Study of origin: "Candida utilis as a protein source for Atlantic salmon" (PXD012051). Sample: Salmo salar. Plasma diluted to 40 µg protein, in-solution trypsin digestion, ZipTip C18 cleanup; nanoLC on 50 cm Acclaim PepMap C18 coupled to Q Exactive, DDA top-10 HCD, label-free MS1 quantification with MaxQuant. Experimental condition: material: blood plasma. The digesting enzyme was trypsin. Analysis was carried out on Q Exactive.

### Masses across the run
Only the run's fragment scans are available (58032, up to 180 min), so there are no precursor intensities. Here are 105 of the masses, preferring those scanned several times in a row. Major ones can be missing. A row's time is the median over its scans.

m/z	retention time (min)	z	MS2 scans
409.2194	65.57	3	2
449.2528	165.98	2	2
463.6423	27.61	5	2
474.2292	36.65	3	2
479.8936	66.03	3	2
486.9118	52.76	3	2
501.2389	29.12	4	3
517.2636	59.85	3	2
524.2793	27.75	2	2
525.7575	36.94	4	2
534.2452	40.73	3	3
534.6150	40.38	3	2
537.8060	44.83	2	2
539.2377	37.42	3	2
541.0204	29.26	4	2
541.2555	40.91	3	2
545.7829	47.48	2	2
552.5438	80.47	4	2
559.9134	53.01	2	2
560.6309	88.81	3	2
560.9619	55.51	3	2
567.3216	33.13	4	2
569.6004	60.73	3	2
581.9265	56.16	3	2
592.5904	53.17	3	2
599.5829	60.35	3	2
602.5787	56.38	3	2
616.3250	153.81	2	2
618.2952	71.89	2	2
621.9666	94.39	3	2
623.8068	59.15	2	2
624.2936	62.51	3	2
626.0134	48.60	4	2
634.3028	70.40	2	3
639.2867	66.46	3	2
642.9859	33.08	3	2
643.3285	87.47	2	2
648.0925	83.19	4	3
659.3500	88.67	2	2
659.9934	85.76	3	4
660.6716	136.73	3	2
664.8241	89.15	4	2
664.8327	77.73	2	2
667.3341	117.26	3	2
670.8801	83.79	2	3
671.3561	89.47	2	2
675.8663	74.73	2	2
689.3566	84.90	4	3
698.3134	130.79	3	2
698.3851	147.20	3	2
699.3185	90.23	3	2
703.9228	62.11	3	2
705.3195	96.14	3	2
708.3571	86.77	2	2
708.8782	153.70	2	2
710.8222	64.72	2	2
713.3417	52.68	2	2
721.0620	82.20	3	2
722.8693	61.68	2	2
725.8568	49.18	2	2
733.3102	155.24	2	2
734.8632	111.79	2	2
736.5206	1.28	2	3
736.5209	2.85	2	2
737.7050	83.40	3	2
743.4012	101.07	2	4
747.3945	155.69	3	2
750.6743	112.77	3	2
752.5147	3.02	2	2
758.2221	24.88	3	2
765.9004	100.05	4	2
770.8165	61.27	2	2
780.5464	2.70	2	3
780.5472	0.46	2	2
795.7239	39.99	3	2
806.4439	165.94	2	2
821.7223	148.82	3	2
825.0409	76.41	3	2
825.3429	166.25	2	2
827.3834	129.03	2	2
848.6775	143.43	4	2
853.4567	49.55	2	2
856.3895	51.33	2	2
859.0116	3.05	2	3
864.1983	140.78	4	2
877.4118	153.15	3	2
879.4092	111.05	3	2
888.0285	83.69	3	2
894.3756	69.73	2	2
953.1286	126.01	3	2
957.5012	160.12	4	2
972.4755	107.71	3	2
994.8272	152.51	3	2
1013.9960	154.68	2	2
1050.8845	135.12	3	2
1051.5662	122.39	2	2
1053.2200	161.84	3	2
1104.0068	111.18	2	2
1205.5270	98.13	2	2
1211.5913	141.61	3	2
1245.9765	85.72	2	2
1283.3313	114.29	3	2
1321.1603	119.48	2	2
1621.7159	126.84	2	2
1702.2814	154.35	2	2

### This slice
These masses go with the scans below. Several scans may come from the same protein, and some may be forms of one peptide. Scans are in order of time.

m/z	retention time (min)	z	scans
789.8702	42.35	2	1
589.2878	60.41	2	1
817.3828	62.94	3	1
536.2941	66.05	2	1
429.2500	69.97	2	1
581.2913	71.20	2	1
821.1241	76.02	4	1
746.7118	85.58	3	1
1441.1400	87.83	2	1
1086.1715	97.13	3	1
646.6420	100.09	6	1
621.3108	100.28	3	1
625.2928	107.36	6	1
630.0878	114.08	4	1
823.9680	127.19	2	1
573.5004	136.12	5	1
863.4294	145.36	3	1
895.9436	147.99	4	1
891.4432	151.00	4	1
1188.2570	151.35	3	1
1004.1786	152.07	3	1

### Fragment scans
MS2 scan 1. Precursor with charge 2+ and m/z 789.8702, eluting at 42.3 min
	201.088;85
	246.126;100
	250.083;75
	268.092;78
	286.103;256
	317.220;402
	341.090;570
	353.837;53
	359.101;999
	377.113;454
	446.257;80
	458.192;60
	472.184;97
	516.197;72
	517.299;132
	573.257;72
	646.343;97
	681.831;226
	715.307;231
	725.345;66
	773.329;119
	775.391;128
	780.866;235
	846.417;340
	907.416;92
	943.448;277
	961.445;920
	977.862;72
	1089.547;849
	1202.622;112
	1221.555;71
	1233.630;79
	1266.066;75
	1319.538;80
Plausible peptides:
1) ESC(cam)IKDAEEAEGIK | 0.99
From: C3/C5 convertase (LOC106569366, A0A1S3LZP4)
Ions assigned: 359.101 = b3-H2O, 961.445 = y9, 1089.547 = y10, 377.113 = b3, 317.220 = y3, 846.417 = y8, 943.448 = y9-H2O, 780.866 = prec-H2O(2+), 715.307 = b6-H2O, 681.831 = y12(2+), 517.299 = y5, 775.391 = y7, 1202.622 = y11, 646.343 = y6, 472.184 = b4-H2O, 201.088 = int AE, 1319.538 = b12, 446.257 = y4, 725.345 = y13(2+), 458.192 = b8-H2O(2+)

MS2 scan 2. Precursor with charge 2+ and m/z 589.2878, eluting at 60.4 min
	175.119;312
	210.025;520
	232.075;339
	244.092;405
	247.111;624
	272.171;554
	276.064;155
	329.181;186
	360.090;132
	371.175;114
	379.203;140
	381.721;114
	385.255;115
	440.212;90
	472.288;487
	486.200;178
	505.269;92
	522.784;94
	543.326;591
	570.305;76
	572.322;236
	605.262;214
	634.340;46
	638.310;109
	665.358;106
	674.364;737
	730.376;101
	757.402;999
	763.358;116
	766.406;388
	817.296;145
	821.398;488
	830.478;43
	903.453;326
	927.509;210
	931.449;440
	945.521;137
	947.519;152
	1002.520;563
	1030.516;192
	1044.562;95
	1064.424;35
Plausible peptides:
1) GEGIM(ox)MASIPR | 0.75
2) anything else | 0.25
Ions assigned: 757.402 = y7-CH4SO, 674.364 = y6, 543.326 = y5, 272.171 = y2, 821.398 = y7, 472.288 = y4, 244.092 = b3, 175.119 = y1, 927.509 = y9-CH4SO, 486.200 = b5-H2O, 385.255 = y3, 440.212 = b5-CH4SO

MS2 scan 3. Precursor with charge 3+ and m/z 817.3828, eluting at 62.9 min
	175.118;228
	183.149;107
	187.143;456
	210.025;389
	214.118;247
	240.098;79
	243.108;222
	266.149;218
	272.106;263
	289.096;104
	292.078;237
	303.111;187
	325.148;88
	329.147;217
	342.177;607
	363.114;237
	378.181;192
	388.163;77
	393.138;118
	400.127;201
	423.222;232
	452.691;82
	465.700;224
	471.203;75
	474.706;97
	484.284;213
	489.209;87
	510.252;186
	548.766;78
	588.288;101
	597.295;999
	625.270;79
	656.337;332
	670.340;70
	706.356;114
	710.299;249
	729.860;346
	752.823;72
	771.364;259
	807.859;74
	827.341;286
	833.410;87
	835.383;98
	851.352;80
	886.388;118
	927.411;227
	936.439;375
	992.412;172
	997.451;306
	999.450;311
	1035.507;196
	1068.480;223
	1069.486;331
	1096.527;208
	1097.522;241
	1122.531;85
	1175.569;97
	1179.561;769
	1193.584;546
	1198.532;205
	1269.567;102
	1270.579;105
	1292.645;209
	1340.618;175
Plausible peptides:
1) TIEC(cam)QVTC(cam)PPAPPIDN(deam)GDHTVK | 0.90
From: Coagulation factor XIII B chain isoform X1 (LOC106560552, A0ABM3CBD8)
Ions assigned: 597.295 = y11(2+), 1193.584 = y11, 187.143 = a2, 729.860 = y14(2+), 656.337 = y6, 771.364 = y7, 1097.522 = y10 iso1, 423.222 = int PPID, 266.149 = int PPA, 484.284 = y4, 1096.527 = y10, 992.412 = b8, 886.388 = y8, 588.288 = y11-H2O(2+), 1175.569 = y11-H2O, 489.209 = int C(cam)QVT, 548.766 = y10(2+), 388.163 = int C(cam)QV

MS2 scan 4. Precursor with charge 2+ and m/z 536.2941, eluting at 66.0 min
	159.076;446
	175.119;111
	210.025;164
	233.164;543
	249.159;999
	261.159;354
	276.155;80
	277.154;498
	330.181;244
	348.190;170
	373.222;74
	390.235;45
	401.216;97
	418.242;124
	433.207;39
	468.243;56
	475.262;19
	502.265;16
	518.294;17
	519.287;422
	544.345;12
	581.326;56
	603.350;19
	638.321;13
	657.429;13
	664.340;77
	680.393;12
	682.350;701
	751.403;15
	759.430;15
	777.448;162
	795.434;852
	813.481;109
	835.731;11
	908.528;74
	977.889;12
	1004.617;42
Plausible peptides:
1) YLLYTSVGR | 0.99
From: Mannan-binding lectin serine protease 2 (LOC106597909, A0A1S3QWE3)
Ions assigned: 249.159 = a2, 795.434 = y7, 682.350 = y6, 277.154 = b2, 519.287 = y5, 418.242 = y4, 175.119 = y1, 401.216 = y4-NH3, 664.340 = y6-H2O, 390.235 = b3, 502.265 = y5-NH3
Likely interfering peptide: LNGDTVKVPVLYSAK (3+, m/z 535.31): 468.243 = y4, 581.326 = y5, 680.393 = y6, 777.448 = y7, 1004.617 = y9

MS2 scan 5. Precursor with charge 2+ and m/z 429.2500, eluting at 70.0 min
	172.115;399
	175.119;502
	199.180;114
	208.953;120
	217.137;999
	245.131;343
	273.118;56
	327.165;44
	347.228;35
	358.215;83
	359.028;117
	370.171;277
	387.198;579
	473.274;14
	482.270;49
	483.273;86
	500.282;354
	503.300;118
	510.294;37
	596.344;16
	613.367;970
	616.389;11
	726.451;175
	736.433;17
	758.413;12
Plausible peptides:
1) MLLIPDR | 0.99
From: Coagulation factor XIII B chain isoform X1 (LOC106560552, A0ABM3CBD8)
Ions assigned: 217.137 = a2, 613.367 = y5, 387.198 = y3, 175.119 = y1, 500.282 = y4, 245.131 = b2, 370.171 = y3-NH3, 726.451 = y6, 358.215 = b3, 273.118 = y2-NH3, 482.270 = y4-H2O, 596.344 = y5-NH3

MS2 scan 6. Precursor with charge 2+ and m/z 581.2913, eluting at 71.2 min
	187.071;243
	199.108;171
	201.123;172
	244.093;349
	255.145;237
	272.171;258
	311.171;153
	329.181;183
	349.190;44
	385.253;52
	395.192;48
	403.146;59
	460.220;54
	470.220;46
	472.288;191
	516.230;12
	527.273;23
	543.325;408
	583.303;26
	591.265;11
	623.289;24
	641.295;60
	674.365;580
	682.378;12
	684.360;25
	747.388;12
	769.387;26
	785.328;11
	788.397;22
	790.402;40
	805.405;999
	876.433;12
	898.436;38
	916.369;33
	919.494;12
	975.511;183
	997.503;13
Plausible peptides:
1) GEGIMMASIPR | 0.75
2) anything else | 0.25
Ions assigned: 805.405 = y7, 674.365 = y6, 543.325 = y5, 244.093 = b3, 272.171 = y2, 187.071 = b2, 255.145 = y2-NH3, 472.288 = y4, 975.511 = y9, 201.123 = int SI, 385.253 = y3

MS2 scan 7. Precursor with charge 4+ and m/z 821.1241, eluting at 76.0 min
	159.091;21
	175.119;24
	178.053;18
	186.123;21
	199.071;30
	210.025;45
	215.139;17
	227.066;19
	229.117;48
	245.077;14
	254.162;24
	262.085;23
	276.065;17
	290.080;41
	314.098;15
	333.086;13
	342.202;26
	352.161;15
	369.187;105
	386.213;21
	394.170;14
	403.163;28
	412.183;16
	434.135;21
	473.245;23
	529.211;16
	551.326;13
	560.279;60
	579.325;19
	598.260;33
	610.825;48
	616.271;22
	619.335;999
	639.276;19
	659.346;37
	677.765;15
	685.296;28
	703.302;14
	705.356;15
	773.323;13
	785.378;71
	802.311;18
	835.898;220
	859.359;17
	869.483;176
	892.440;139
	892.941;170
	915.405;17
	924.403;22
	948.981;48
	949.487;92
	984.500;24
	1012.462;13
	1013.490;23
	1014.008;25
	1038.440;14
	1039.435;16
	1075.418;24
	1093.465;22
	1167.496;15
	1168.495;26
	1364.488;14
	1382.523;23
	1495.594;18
Plausible peptides:
1) EDGKWSSSTDC(cam)ELITC(cam)GDPRDPLVSSPNR isolated at M+3 | 0.99
From: Coagulation factor XIII B chain isoform X1 (LOC106560552, A0ABM3CBD8)
Ions assigned: 619.335 = y11(2+), 835.898 = y15(2+), 869.483 = y8, 892.941 = y16(2+) iso1, 892.440 = y16(2+), 369.187 = y3-NH3, 949.487 = y17(2+) iso1, 785.378 = y14(2+), 560.279 = y5, 948.981 = y17(2+), 610.825 = y11-NH3(2+), 290.080 = int C(cam)E, 659.346 = y6, 598.260 = b5-H2O, 685.296 = b6-H2O, 403.163 = int C(cam)EL, 254.162 = int PR, 984.500 = y9, 175.119 = y1, 1382.523 = b12, 473.245 = y4, 262.085 = int TC(cam), 616.271 = b5, 159.091 = W immonium, 386.213 = y3, 434.135 = int TC(cam)GD, 186.123 = int GK, 227.066 = b2-H2O, 579.325 = int PRDPL, 1495.594 = b13, 215.139 = int IT, 276.065 = int DC(cam), 859.359 = b8-H2O, 412.183 = b4-H2O, 705.356 = y13(2+), 703.302 = b6, 245.077 = b2, 333.086 = int C(cam)GD

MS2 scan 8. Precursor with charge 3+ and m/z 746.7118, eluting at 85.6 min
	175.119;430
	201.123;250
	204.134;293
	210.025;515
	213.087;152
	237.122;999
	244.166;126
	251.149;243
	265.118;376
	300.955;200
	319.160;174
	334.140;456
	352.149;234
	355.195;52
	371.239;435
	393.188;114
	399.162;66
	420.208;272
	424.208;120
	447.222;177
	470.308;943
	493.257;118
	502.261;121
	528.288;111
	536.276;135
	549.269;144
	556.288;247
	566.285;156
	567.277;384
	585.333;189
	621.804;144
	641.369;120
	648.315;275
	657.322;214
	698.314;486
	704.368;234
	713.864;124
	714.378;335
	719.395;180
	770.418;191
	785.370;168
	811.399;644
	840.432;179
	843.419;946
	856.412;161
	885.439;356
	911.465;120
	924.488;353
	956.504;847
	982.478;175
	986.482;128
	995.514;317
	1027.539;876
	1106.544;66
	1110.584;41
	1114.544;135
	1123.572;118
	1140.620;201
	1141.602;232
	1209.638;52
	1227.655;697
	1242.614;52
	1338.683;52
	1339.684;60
Plausible peptides:
1) KRNELEDTQQAIIMFTDGK isolated at M+1 | 0.99
From: C3/C5 convertase (LOC106569366, A0A1S3LZP4)
Ions assigned: 811.399 = y7, 698.314 = y6, 567.277 = y5, 885.439 = b7, 924.488 = y8, 995.514 = y9, 204.134 = y2, 648.315 = b11-H2O(2+), 420.208 = y4, 657.322 = b11(2+), 770.418 = b6, 319.160 = y3, 549.269 = y5-H2O, 621.804 = b10(2+), 1114.544 = b9, 986.482 = b8, 713.864 = b12(2+), 641.369 = b5, 1123.572 = y10, 528.288 = b4, 1106.544 = y10-NH3, 1242.614 = b10

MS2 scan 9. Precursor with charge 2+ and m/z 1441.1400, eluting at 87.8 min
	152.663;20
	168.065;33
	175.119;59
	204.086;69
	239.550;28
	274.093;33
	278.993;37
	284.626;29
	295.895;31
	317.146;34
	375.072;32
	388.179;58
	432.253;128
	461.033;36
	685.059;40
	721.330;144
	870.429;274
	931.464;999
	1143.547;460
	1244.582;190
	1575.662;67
Plausible peptides:
1) TTNAQGVATC(cam)TSDGSWTPDPLC(cam)EGSIR | 0.90
From: Coagulation factor XIII B chain isoform X1 (LOC106560552, A0ABM3CBD8)
Ions assigned: 931.464 = y8, 1143.547 = y10, 1244.582 = y11, 721.330 = y6, 432.253 = y4, 175.119 = y1, 388.179 = b4, 317.146 = b3

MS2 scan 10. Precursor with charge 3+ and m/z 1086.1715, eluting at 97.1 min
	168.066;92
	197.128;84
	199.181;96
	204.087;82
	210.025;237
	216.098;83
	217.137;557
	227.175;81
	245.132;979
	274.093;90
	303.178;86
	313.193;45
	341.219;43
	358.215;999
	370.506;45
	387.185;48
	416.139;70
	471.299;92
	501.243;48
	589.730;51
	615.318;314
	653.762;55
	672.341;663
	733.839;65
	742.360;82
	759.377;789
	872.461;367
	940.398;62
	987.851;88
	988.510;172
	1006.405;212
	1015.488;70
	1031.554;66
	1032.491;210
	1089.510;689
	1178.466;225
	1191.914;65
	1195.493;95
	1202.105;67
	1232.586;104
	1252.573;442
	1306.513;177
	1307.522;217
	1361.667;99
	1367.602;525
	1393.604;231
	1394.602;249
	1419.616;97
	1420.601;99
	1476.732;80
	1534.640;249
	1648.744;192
Plausible peptides:
1) MLLIPDRETYEN(deam)GDQIDYGC(cam)LSGPNTGAR | 0.90
From: Coagulation factor XIII B chain isoform X1 (LOC106560552, A0ABM3CBD8)
Ions assigned: 358.215 = b3, 245.132 = b2, 759.377 = y8, 1089.510 = y11, 672.341 = y7, 217.137 = a2, 1367.602 = y13, 1252.573 = y12, 872.461 = y9, 615.318 = y6, 1393.604 = y25(2+), 1032.491 = y10, 1648.744 = b14, 1361.667 = b11, 199.181 = int LL-CO, 471.299 = b4, 303.178 = y3, 216.098 = int NT, 227.175 = int LL, 416.139 = int N(deam)GDQ, 501.243 = y5-NH3

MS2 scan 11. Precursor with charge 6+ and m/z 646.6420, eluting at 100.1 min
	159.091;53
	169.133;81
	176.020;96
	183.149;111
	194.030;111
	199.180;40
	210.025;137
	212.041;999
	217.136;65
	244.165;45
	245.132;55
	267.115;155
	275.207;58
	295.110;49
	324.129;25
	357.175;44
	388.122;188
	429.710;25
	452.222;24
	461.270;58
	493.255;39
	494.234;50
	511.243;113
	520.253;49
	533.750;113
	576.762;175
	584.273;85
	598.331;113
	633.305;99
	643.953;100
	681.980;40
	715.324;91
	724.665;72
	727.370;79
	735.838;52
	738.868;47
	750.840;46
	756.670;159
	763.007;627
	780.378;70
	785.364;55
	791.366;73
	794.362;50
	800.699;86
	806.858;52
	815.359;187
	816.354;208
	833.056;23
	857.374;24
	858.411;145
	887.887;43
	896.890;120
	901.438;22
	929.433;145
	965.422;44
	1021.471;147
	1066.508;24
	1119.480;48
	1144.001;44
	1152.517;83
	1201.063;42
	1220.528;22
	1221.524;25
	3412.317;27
Plausible peptides:
1) C(cam)LRPC(cam)EIHTFDAEYHLQDLPLIMYMEHGEKK isolated at M+1 | 0.45
2) C(cam)LRPC(cam)EIHTFDAEYHLQ(deam)DLPLIMYMEHGEKK | 0.40
3) anything else | 0.15
From: Coagulation factor XIII B chain isoform X1 (LOC106560552, A0ABM3CBD8)
Ions assigned for the first candidate: 816.354 = b6, 815.359 = b13(2+), 576.762 = y9(2+), 1021.471 = y8, 858.411 = y7, 929.433 = b7, 896.890 = b14(2+), 533.750 = b8(2+), 598.331 = y5, 511.243 = y8(2+), 643.953 = b15(3+), 633.305 = y10(2+), 715.324 = b11(2+), 584.273 = b9(2+), 1152.517 = y9, 727.370 = y6, 461.270 = y4, 275.207 = y2, 494.234 = int HLQD, 750.840 = b12(2+), 357.175 = int LQD, 965.422 = b15(2+), 887.887 = b14-H2O(2+), 324.129 = int EHG, 429.710 = y7(2+), 452.222 = int HGEK, 901.438 = a7

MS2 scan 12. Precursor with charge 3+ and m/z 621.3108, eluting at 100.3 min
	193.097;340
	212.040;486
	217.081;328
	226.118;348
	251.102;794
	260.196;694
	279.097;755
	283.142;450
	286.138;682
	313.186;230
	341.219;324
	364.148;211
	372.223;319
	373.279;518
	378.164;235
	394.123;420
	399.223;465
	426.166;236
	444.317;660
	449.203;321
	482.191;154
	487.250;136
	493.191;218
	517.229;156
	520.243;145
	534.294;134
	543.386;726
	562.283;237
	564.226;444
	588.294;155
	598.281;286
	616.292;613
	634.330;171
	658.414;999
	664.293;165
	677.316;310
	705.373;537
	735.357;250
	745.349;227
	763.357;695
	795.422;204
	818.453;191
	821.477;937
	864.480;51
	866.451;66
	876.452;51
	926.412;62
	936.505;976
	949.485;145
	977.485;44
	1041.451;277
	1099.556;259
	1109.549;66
Plausible peptides:
1) DKGVSEFYDYDVALLK | 0.99
From: C3/C5 convertase (LOC106569366, A0A1S3LZP4)
Ions assigned: 658.414 = y6, 936.505 = y8, 821.477 = y7, 251.102 = int YD-CO, 279.097 = int YD, 543.386 = y5, 763.357 = b7, 260.196 = y2, 286.138 = int DVA, 444.317 = y4, 616.292 = b6, 373.279 = y3, 399.223 = int DVAL, 283.142 = b3-H2O, 394.123 = int DYD, 226.118 = b2-H2O, 217.081 = int SE, 449.203 = int YDVA, 372.223 = int KGVS, 598.281 = b6-H2O, 1041.451 = b9, 1099.556 = y9, 426.166 = int FYD, 378.164 = int YDV, 745.349 = b7-H2O, 493.191 = int DYDV, 364.148 = int SEF, 588.294 = a6, 487.250 = b5, 926.412 = b8

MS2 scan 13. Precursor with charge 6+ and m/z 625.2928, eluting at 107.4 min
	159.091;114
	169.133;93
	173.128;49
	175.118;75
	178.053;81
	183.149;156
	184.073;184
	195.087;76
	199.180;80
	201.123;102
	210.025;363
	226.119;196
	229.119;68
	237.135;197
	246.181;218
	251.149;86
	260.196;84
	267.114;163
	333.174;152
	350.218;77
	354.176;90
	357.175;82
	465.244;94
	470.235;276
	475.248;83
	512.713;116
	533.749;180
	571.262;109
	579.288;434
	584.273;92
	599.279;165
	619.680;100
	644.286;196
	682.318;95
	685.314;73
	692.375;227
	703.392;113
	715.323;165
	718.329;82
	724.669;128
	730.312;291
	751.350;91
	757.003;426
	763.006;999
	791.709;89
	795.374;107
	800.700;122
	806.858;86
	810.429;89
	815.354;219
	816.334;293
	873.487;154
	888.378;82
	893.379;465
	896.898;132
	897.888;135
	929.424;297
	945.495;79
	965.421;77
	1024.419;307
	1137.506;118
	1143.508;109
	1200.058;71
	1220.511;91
Plausible peptides:
1) C(cam)LRPC(cam)EIHTFDAEYHLQDLPLIMYMEHGEK isolated at M+1 | 0.98
From: Coagulation factor XIII B chain isoform X1 (LOC106560552, A0ABM3CBD8)
Ions assigned: 893.379 = y7, 1024.419 = y8, 929.424 = b7, 816.334 = b6, 730.312 = y6, 470.235 = y4, 815.354 = b13(2+), 533.749 = b8(2+), 599.279 = y5, 715.323 = b11(2+), 333.174 = y3, 896.898 = b14(2+), 1137.506 = y9, 512.713 = y8(2+), 1143.508 = b18(2+), 584.273 = b9(2+), 806.858 = b13-NH3(2+), 357.175 = int LQD, 888.378 = b14-NH3(2+), 965.421 = b15(2+), 1200.058 = b19(2+)

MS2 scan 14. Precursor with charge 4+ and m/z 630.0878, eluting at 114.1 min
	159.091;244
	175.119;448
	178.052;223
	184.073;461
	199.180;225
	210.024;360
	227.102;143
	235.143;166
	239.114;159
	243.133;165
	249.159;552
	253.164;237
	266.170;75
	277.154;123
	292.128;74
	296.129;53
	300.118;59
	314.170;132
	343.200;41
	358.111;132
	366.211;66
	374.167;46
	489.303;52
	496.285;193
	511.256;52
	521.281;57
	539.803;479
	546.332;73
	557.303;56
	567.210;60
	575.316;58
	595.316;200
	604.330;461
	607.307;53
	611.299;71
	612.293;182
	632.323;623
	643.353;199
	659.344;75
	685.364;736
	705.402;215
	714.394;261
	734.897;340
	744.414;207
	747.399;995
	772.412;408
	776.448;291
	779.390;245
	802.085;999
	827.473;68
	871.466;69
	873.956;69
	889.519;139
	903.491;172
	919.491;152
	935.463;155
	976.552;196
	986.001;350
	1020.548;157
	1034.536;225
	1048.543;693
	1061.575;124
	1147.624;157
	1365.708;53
Plausible peptides:
1) IYLRPEFEVYQSFIAESLRR isolated at M+1 | 0.99
From: Alpha-2-antiplasmin isoform X1 (LOC106567902, A0A1S3LQW1)
Ions assigned: 747.399 = y18(3+), 685.364 = y11(2+), 1048.543 = b8, 249.159 = a2, 539.803 = y9(2+), 175.119 = y1, 986.001 = y16(2+), 734.897 = y12(2+), 714.394 = y6-NH3, 595.316 = y10-NH3(2+), 643.353 = y5-NH3, 496.285 = y8(2+), 1020.548 = a8, 227.102 = int PE, 314.170 = int IAE, 1061.575 = y9-NH3, 277.154 = b2, 266.170 = y4(2+), 292.128 = int YQ, 827.473 = y7-NH3, 366.211 = y6(2+)

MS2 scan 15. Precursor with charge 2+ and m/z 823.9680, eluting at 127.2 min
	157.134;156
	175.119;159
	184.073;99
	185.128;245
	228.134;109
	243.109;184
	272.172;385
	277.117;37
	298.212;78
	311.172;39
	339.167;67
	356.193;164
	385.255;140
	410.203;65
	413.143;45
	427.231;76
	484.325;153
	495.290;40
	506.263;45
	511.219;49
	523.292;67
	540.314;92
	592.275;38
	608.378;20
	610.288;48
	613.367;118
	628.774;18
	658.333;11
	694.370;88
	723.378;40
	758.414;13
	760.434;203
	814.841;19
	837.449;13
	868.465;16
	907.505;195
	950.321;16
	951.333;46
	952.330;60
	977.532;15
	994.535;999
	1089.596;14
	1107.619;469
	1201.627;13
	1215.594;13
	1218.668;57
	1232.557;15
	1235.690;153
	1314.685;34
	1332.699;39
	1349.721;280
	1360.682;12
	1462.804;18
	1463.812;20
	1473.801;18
Plausible peptides:
1) ALINQISFFEVIPR | 0.99
From: C3/C5 convertase (LOC106569366, A0A1S3LZP4)
Ions assigned: 994.535 = y8, 1107.619 = y9, 272.172 = y2, 1349.721 = y11, 185.128 = b2, 760.434 = y6, 907.505 = y7, 243.109 = int NQ, 356.193 = int INQ, 175.119 = y1, 157.134 = a2, 484.325 = y4, 385.255 = y3, 613.367 = y5, 228.134 = int IN, 540.314 = b5, 298.212 = b3, 523.292 = b5-NH3, 511.219 = int SFFE, 1332.699 = y11-NH3, 277.117 = int FE, 1463.812 = y12 iso1, 1462.804 = y12

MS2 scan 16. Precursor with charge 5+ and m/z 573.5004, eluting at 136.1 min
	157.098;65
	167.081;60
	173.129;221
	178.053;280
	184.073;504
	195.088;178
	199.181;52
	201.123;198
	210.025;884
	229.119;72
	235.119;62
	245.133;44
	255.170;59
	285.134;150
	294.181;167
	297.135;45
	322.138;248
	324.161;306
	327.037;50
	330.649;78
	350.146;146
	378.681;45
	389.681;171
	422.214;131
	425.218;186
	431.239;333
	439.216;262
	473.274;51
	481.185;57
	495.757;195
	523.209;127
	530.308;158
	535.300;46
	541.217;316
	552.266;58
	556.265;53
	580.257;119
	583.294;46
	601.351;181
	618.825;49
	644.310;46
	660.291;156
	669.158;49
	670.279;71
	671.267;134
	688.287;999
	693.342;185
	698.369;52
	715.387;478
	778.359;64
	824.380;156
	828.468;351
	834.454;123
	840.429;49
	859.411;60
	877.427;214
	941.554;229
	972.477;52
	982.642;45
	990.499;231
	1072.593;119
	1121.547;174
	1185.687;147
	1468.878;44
Plausible peptides:
1) GHMTNFLPSIPHDMVLMLINAVHFK isolated at M+1 | 0.99
From: Alpha-2-antiplasmin isoform X1 (LOC106567902, A0A1S3LQW1)
Ions assigned: 688.287 = b6, 715.387 = y6, 828.468 = y7, 431.239 = y3, 541.217 = b5, 941.554 = y8, 201.123 = y5(3+), 693.342 = int PHDMVL, 601.351 = y5, 195.088 = b2, 294.181 = y2, 530.308 = y4, 660.291 = a6, 285.134 = int HF, 1185.687 = y10, 350.146 = int PHD, 671.267 = b6-NH3, 422.214 = int NAVH, 523.209 = b5-H2O, 1072.593 = y9, 580.257 = int PHDMV, 670.279 = b6-H2O, 235.119 = int PH, 481.185 = int PHDM, 698.369 = y6-NH3, 245.133 = int LM

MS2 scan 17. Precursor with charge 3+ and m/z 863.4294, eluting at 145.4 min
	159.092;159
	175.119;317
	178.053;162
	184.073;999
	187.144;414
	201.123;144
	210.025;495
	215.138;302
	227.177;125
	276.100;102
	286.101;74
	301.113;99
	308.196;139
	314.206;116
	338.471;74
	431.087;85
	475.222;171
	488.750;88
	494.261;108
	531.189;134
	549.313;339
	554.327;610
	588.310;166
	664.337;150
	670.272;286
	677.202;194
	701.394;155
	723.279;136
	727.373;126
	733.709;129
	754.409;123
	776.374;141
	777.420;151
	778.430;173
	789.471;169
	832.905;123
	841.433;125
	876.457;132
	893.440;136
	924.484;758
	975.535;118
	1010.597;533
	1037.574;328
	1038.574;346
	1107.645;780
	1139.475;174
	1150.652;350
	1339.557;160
Plausible peptides:
1) AEYFRDQEGQDVLLFIDNIFR | 0.90
From: ATP synthase subunit beta (LOC100196679, A0A1S3MVJ3)
Ions assigned: 924.484 = y7, 1150.652 = y9, 1038.574 = y8 iso1, 549.313 = y4, 1037.574 = y8, 175.119 = y1, 670.272 = b11(2+), 1339.557 = b11, 777.420 = y6, 664.337 = y5, 832.905 = b14(2+), 301.113 = int GQD

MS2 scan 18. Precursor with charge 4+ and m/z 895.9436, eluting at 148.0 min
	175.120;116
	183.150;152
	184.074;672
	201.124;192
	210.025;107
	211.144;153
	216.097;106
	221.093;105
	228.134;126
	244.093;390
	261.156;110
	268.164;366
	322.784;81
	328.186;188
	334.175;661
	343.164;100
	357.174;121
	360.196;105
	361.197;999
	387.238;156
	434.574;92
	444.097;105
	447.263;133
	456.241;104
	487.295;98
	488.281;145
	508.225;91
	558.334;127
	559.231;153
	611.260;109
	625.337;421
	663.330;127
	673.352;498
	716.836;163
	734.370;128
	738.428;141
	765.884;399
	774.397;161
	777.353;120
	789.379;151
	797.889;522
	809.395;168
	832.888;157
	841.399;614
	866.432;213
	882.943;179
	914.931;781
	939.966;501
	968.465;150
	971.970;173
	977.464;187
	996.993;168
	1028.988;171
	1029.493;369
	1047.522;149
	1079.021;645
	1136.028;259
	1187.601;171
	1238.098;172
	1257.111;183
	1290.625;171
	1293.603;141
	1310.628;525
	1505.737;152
Plausible peptides:
1) YGILSFASEVNEIVDIFSPSSHSDM(ox)VLHNLNK isolated at M+2 | 0.80
2) anything else | 0.20
From: C3/C5 convertase (LOC106569366, A0A1S3LZP4), if the peptide is right
Ions assigned: 361.197 = y6-NH3(2+), 914.931 = y16(2+), 334.175 = b3, 841.399 = y15(2+), 1310.628 = b12, 797.889 = y14(2+), 625.337 = y5, 765.884 = y14-CH4SO(2+), 1029.493 = y18(2+) iso1, 328.186 = int IVD, 1028.988 = y18(2+), 996.993 = y18-CH4SO(2+), 832.888 = y15-NH3(2+), 1505.737 = b14-NH3, 789.379 = y14-NH3(2+), 968.465 = b9, 488.281 = y4, 738.428 = y6, 1293.603 = b12-NH3, 447.263 = b4, 357.174 = int NEI, 261.156 = y2, 360.196 = int M(ox)VL, 221.093 = b2, 456.241 = int VNEI

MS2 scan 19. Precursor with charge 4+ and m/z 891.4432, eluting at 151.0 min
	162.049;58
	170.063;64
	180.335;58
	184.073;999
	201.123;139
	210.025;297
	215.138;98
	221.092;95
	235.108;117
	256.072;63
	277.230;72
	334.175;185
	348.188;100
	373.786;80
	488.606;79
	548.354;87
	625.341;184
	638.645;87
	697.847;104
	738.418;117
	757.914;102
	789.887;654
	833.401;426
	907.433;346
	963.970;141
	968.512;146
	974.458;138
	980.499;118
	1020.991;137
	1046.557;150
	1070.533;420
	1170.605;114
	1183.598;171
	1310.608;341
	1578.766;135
Plausible peptides:
1) YGILSFASEVNEIVDIFSPSSHSDMVLHNLNK | 0.90
From: C3/C5 convertase (LOC106569366, A0A1S3LZP4)
Ions assigned: 789.887 = y14(2+), 833.401 = y15(2+), 1070.533 = y19(2+), 1310.608 = b12, 334.175 = b3, 625.341 = y5, 201.123 = int LS, 1020.991 = y18(2+), 1578.766 = y14, 738.418 = y6, 235.108 = int SF, 1170.605 = y10, 697.847 = y12(2+), 221.092 = b2

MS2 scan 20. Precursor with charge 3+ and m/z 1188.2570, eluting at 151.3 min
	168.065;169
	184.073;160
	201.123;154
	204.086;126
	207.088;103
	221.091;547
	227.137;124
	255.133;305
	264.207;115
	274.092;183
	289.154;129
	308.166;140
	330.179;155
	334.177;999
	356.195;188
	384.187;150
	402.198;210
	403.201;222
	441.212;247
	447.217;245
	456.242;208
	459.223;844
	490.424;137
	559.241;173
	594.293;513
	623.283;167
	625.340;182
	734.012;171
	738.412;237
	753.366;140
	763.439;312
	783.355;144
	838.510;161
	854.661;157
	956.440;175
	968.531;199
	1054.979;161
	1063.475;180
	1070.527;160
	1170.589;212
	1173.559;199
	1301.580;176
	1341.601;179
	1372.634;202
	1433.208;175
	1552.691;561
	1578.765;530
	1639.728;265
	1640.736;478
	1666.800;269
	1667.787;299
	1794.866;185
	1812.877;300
The same neutral mass as scan 19, in a different charge state and at about the same time. The peaks in common include scan 19's b2, b3, y5, y10, y14 and y19(2+).
Plausible peptides:
1) YGILSFASEVNEIVDIFSPSSHSDMVLHNLNK | 0.90
From: C3/C5 convertase (LOC106569366, A0A1S3LZP4)
Ions assigned: 334.177 = b3, 459.223 = int DMVL, 221.091 = b2, 1578.765 = y14, 1812.877 = y16, 1170.589 = y10, 456.242 = int VNEI, 968.531 = y8, 1794.866 = y16-H2O, 625.340 = y5, 1070.527 = y19(2+)

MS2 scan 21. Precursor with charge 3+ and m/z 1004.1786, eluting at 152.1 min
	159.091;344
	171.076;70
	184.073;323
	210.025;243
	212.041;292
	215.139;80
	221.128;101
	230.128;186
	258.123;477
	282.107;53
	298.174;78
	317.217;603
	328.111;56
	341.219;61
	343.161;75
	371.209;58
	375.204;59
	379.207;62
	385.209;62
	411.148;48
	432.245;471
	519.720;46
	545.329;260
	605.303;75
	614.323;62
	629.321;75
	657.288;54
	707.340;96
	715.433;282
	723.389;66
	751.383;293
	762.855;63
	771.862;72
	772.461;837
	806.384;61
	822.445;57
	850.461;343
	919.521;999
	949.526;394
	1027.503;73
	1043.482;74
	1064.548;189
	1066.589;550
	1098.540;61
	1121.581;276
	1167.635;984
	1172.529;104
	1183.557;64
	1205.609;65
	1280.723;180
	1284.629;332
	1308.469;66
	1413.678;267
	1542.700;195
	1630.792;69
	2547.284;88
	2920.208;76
Plausible peptides:
1) WAITAAHVVDGYEESTLTFFGGLIDGIK | 0.99
From: Mannan-binding lectin serine protease 2 (LOC106597909, A0A1S3QWE3)
Ions assigned: 919.521 = y9, 1167.635 = y11, 772.461 = y8, 317.217 = y3, 1066.589 = y10, 258.123 = b2, 432.245 = y4, 949.526 = b9, 159.091 = W immonium, 850.461 = b8, 1284.629 = b12, 751.383 = b7, 715.433 = y7, 1121.581 = b11, 1413.678 = b13, 545.329 = y5, 1542.700 = b14, 1064.548 = b10, 230.128 = a2, 1280.723 = y12, 707.340 = b13(2+), 215.139 = int IT, 771.862 = b14(2+), 723.389 = a7, 762.855 = b14-H2O(2+), 614.323 = b6, 379.207 = int AAHV, 341.219 = int GGLI, 806.384 = b15-H2O(2+), 375.204 = int FGGL, 371.209 = b3

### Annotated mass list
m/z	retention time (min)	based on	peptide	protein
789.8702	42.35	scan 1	ESC(cam)IKDAEEAEGIK	C3/C5 convertase (A0A1S3LZP4)
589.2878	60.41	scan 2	GEGIM(ox)MASIPR (uncertain)	-
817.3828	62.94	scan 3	TIEC(cam)QVTC(cam)PPAPPIDN(deam)GDHTVK	Coagulation factor XIII B chain isoform X1 (A0ABM3CBD8)
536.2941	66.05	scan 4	YLLYTSVGR	Mannan-binding lectin serine protease 2 (A0A1S3QWE3)
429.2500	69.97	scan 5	MLLIPDR	Coagulation factor XIII B chain isoform X1 (A0ABM3CBD8)
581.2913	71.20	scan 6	GEGIMMASIPR (uncertain)	-
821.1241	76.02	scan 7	EDGKWSSSTDC(cam)ELITC(cam)GDPRDPLVSSPNR isolated at M+3	Coagulation factor XIII B chain isoform X1 (A0ABM3CBD8)
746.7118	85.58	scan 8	KRNELEDTQQAIIMFTDGK isolated at M+1	C3/C5 convertase (A0A1S3LZP4)
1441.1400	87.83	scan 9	TTNAQGVATC(cam)TSDGSWTPDPLC(cam)EGSIR	Coagulation factor XIII B chain isoform X1 (A0ABM3CBD8)
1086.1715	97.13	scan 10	MLLIPDRETYEN(deam)GDQIDYGC(cam)LSGPNTGAR	Coagulation factor XIII B chain isoform X1 (A0ABM3CBD8)
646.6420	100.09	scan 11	C(cam)LRPC(cam)EIHTFDAEYHLQDLPLIMYMEHGEKK isolated at M+1 (uncertain)	Coagulation factor XIII B chain isoform X1 (A0ABM3CBD8)
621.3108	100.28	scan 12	DKGVSEFYDYDVALLK	C3/C5 convertase (A0A1S3LZP4)
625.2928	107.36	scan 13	C(cam)LRPC(cam)EIHTFDAEYHLQDLPLIMYMEHGEK isolated at M+1	Coagulation factor XIII B chain isoform X1 (A0ABM3CBD8)
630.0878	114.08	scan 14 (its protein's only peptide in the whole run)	IYLRPEFEVYQSFIAESLRR isolated at M+1	Alpha-2-antiplasmin isoform X1 (A0A1S3LQW1) (rests on one peptide)
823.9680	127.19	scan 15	ALINQISFFEVIPR	C3/C5 convertase (A0A1S3LZP4)
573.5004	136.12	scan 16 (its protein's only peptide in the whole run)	GHMTNFLPSIPHDMVLMLINAVHFK isolated at M+1	Alpha-2-antiplasmin isoform X1 (A0A1S3LQW1) (rests on one peptide)
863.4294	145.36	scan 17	AEYFRDQEGQDVLLFIDNIFR	ATP synthase subunit beta (A0A1S3MVJ3)
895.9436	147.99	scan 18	YGILSFASEVNEIVDIFSPSSHSDM(ox)VLHNLNK isolated at M+2 (uncertain)	C3/C5 convertase (A0A1S3LZP4), if the peptide is right
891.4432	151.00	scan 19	YGILSFASEVNEIVDIFSPSSHSDMVLHNLNK	C3/C5 convertase (A0A1S3LZP4)
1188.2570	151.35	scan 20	YGILSFASEVNEIVDIFSPSSHSDMVLHNLNK	C3/C5 convertase (A0A1S3LZP4)
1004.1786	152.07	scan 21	WAITAAHVVDGYEESTLTFFGGLIDGIK	Mannan-binding lectin serine protease 2 (A0A1S3QWE3)

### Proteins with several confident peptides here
- Scans 1, 8, 12, 15, 19 and 20: 5 peptides of C3/C5 convertase (LOC106569366, A0A1S3LZP4). These scans cover residues 282-327, 356-374, 549-564 and 637-650 of its 753 residues. Scan 18 may belong here too.
- Scans 3, 5, 7, 9, 10, 11 and 13: 7 peptides of Coagulation factor XIII B chain isoform X1 (LOC106560552, A0ABM3CBD8). These scans cover residues 99-127, 140-161, 201-231, 324-352 and 372-398 of its 484 residues.
- Scans 4 and 21: 2 peptides of Mannan-binding lectin serine protease 2 (LOC106597909, A0A1S3QWE3). These scans cover residues 465-492 and 585-593 of its 696 residues.
- Scans 14 and 16: 2 peptides of Alpha-2-antiplasmin isoform X1 (LOC106567902, A0A1S3LQW1). These scans cover residues 156-175 and 199-223 of its 464 residues.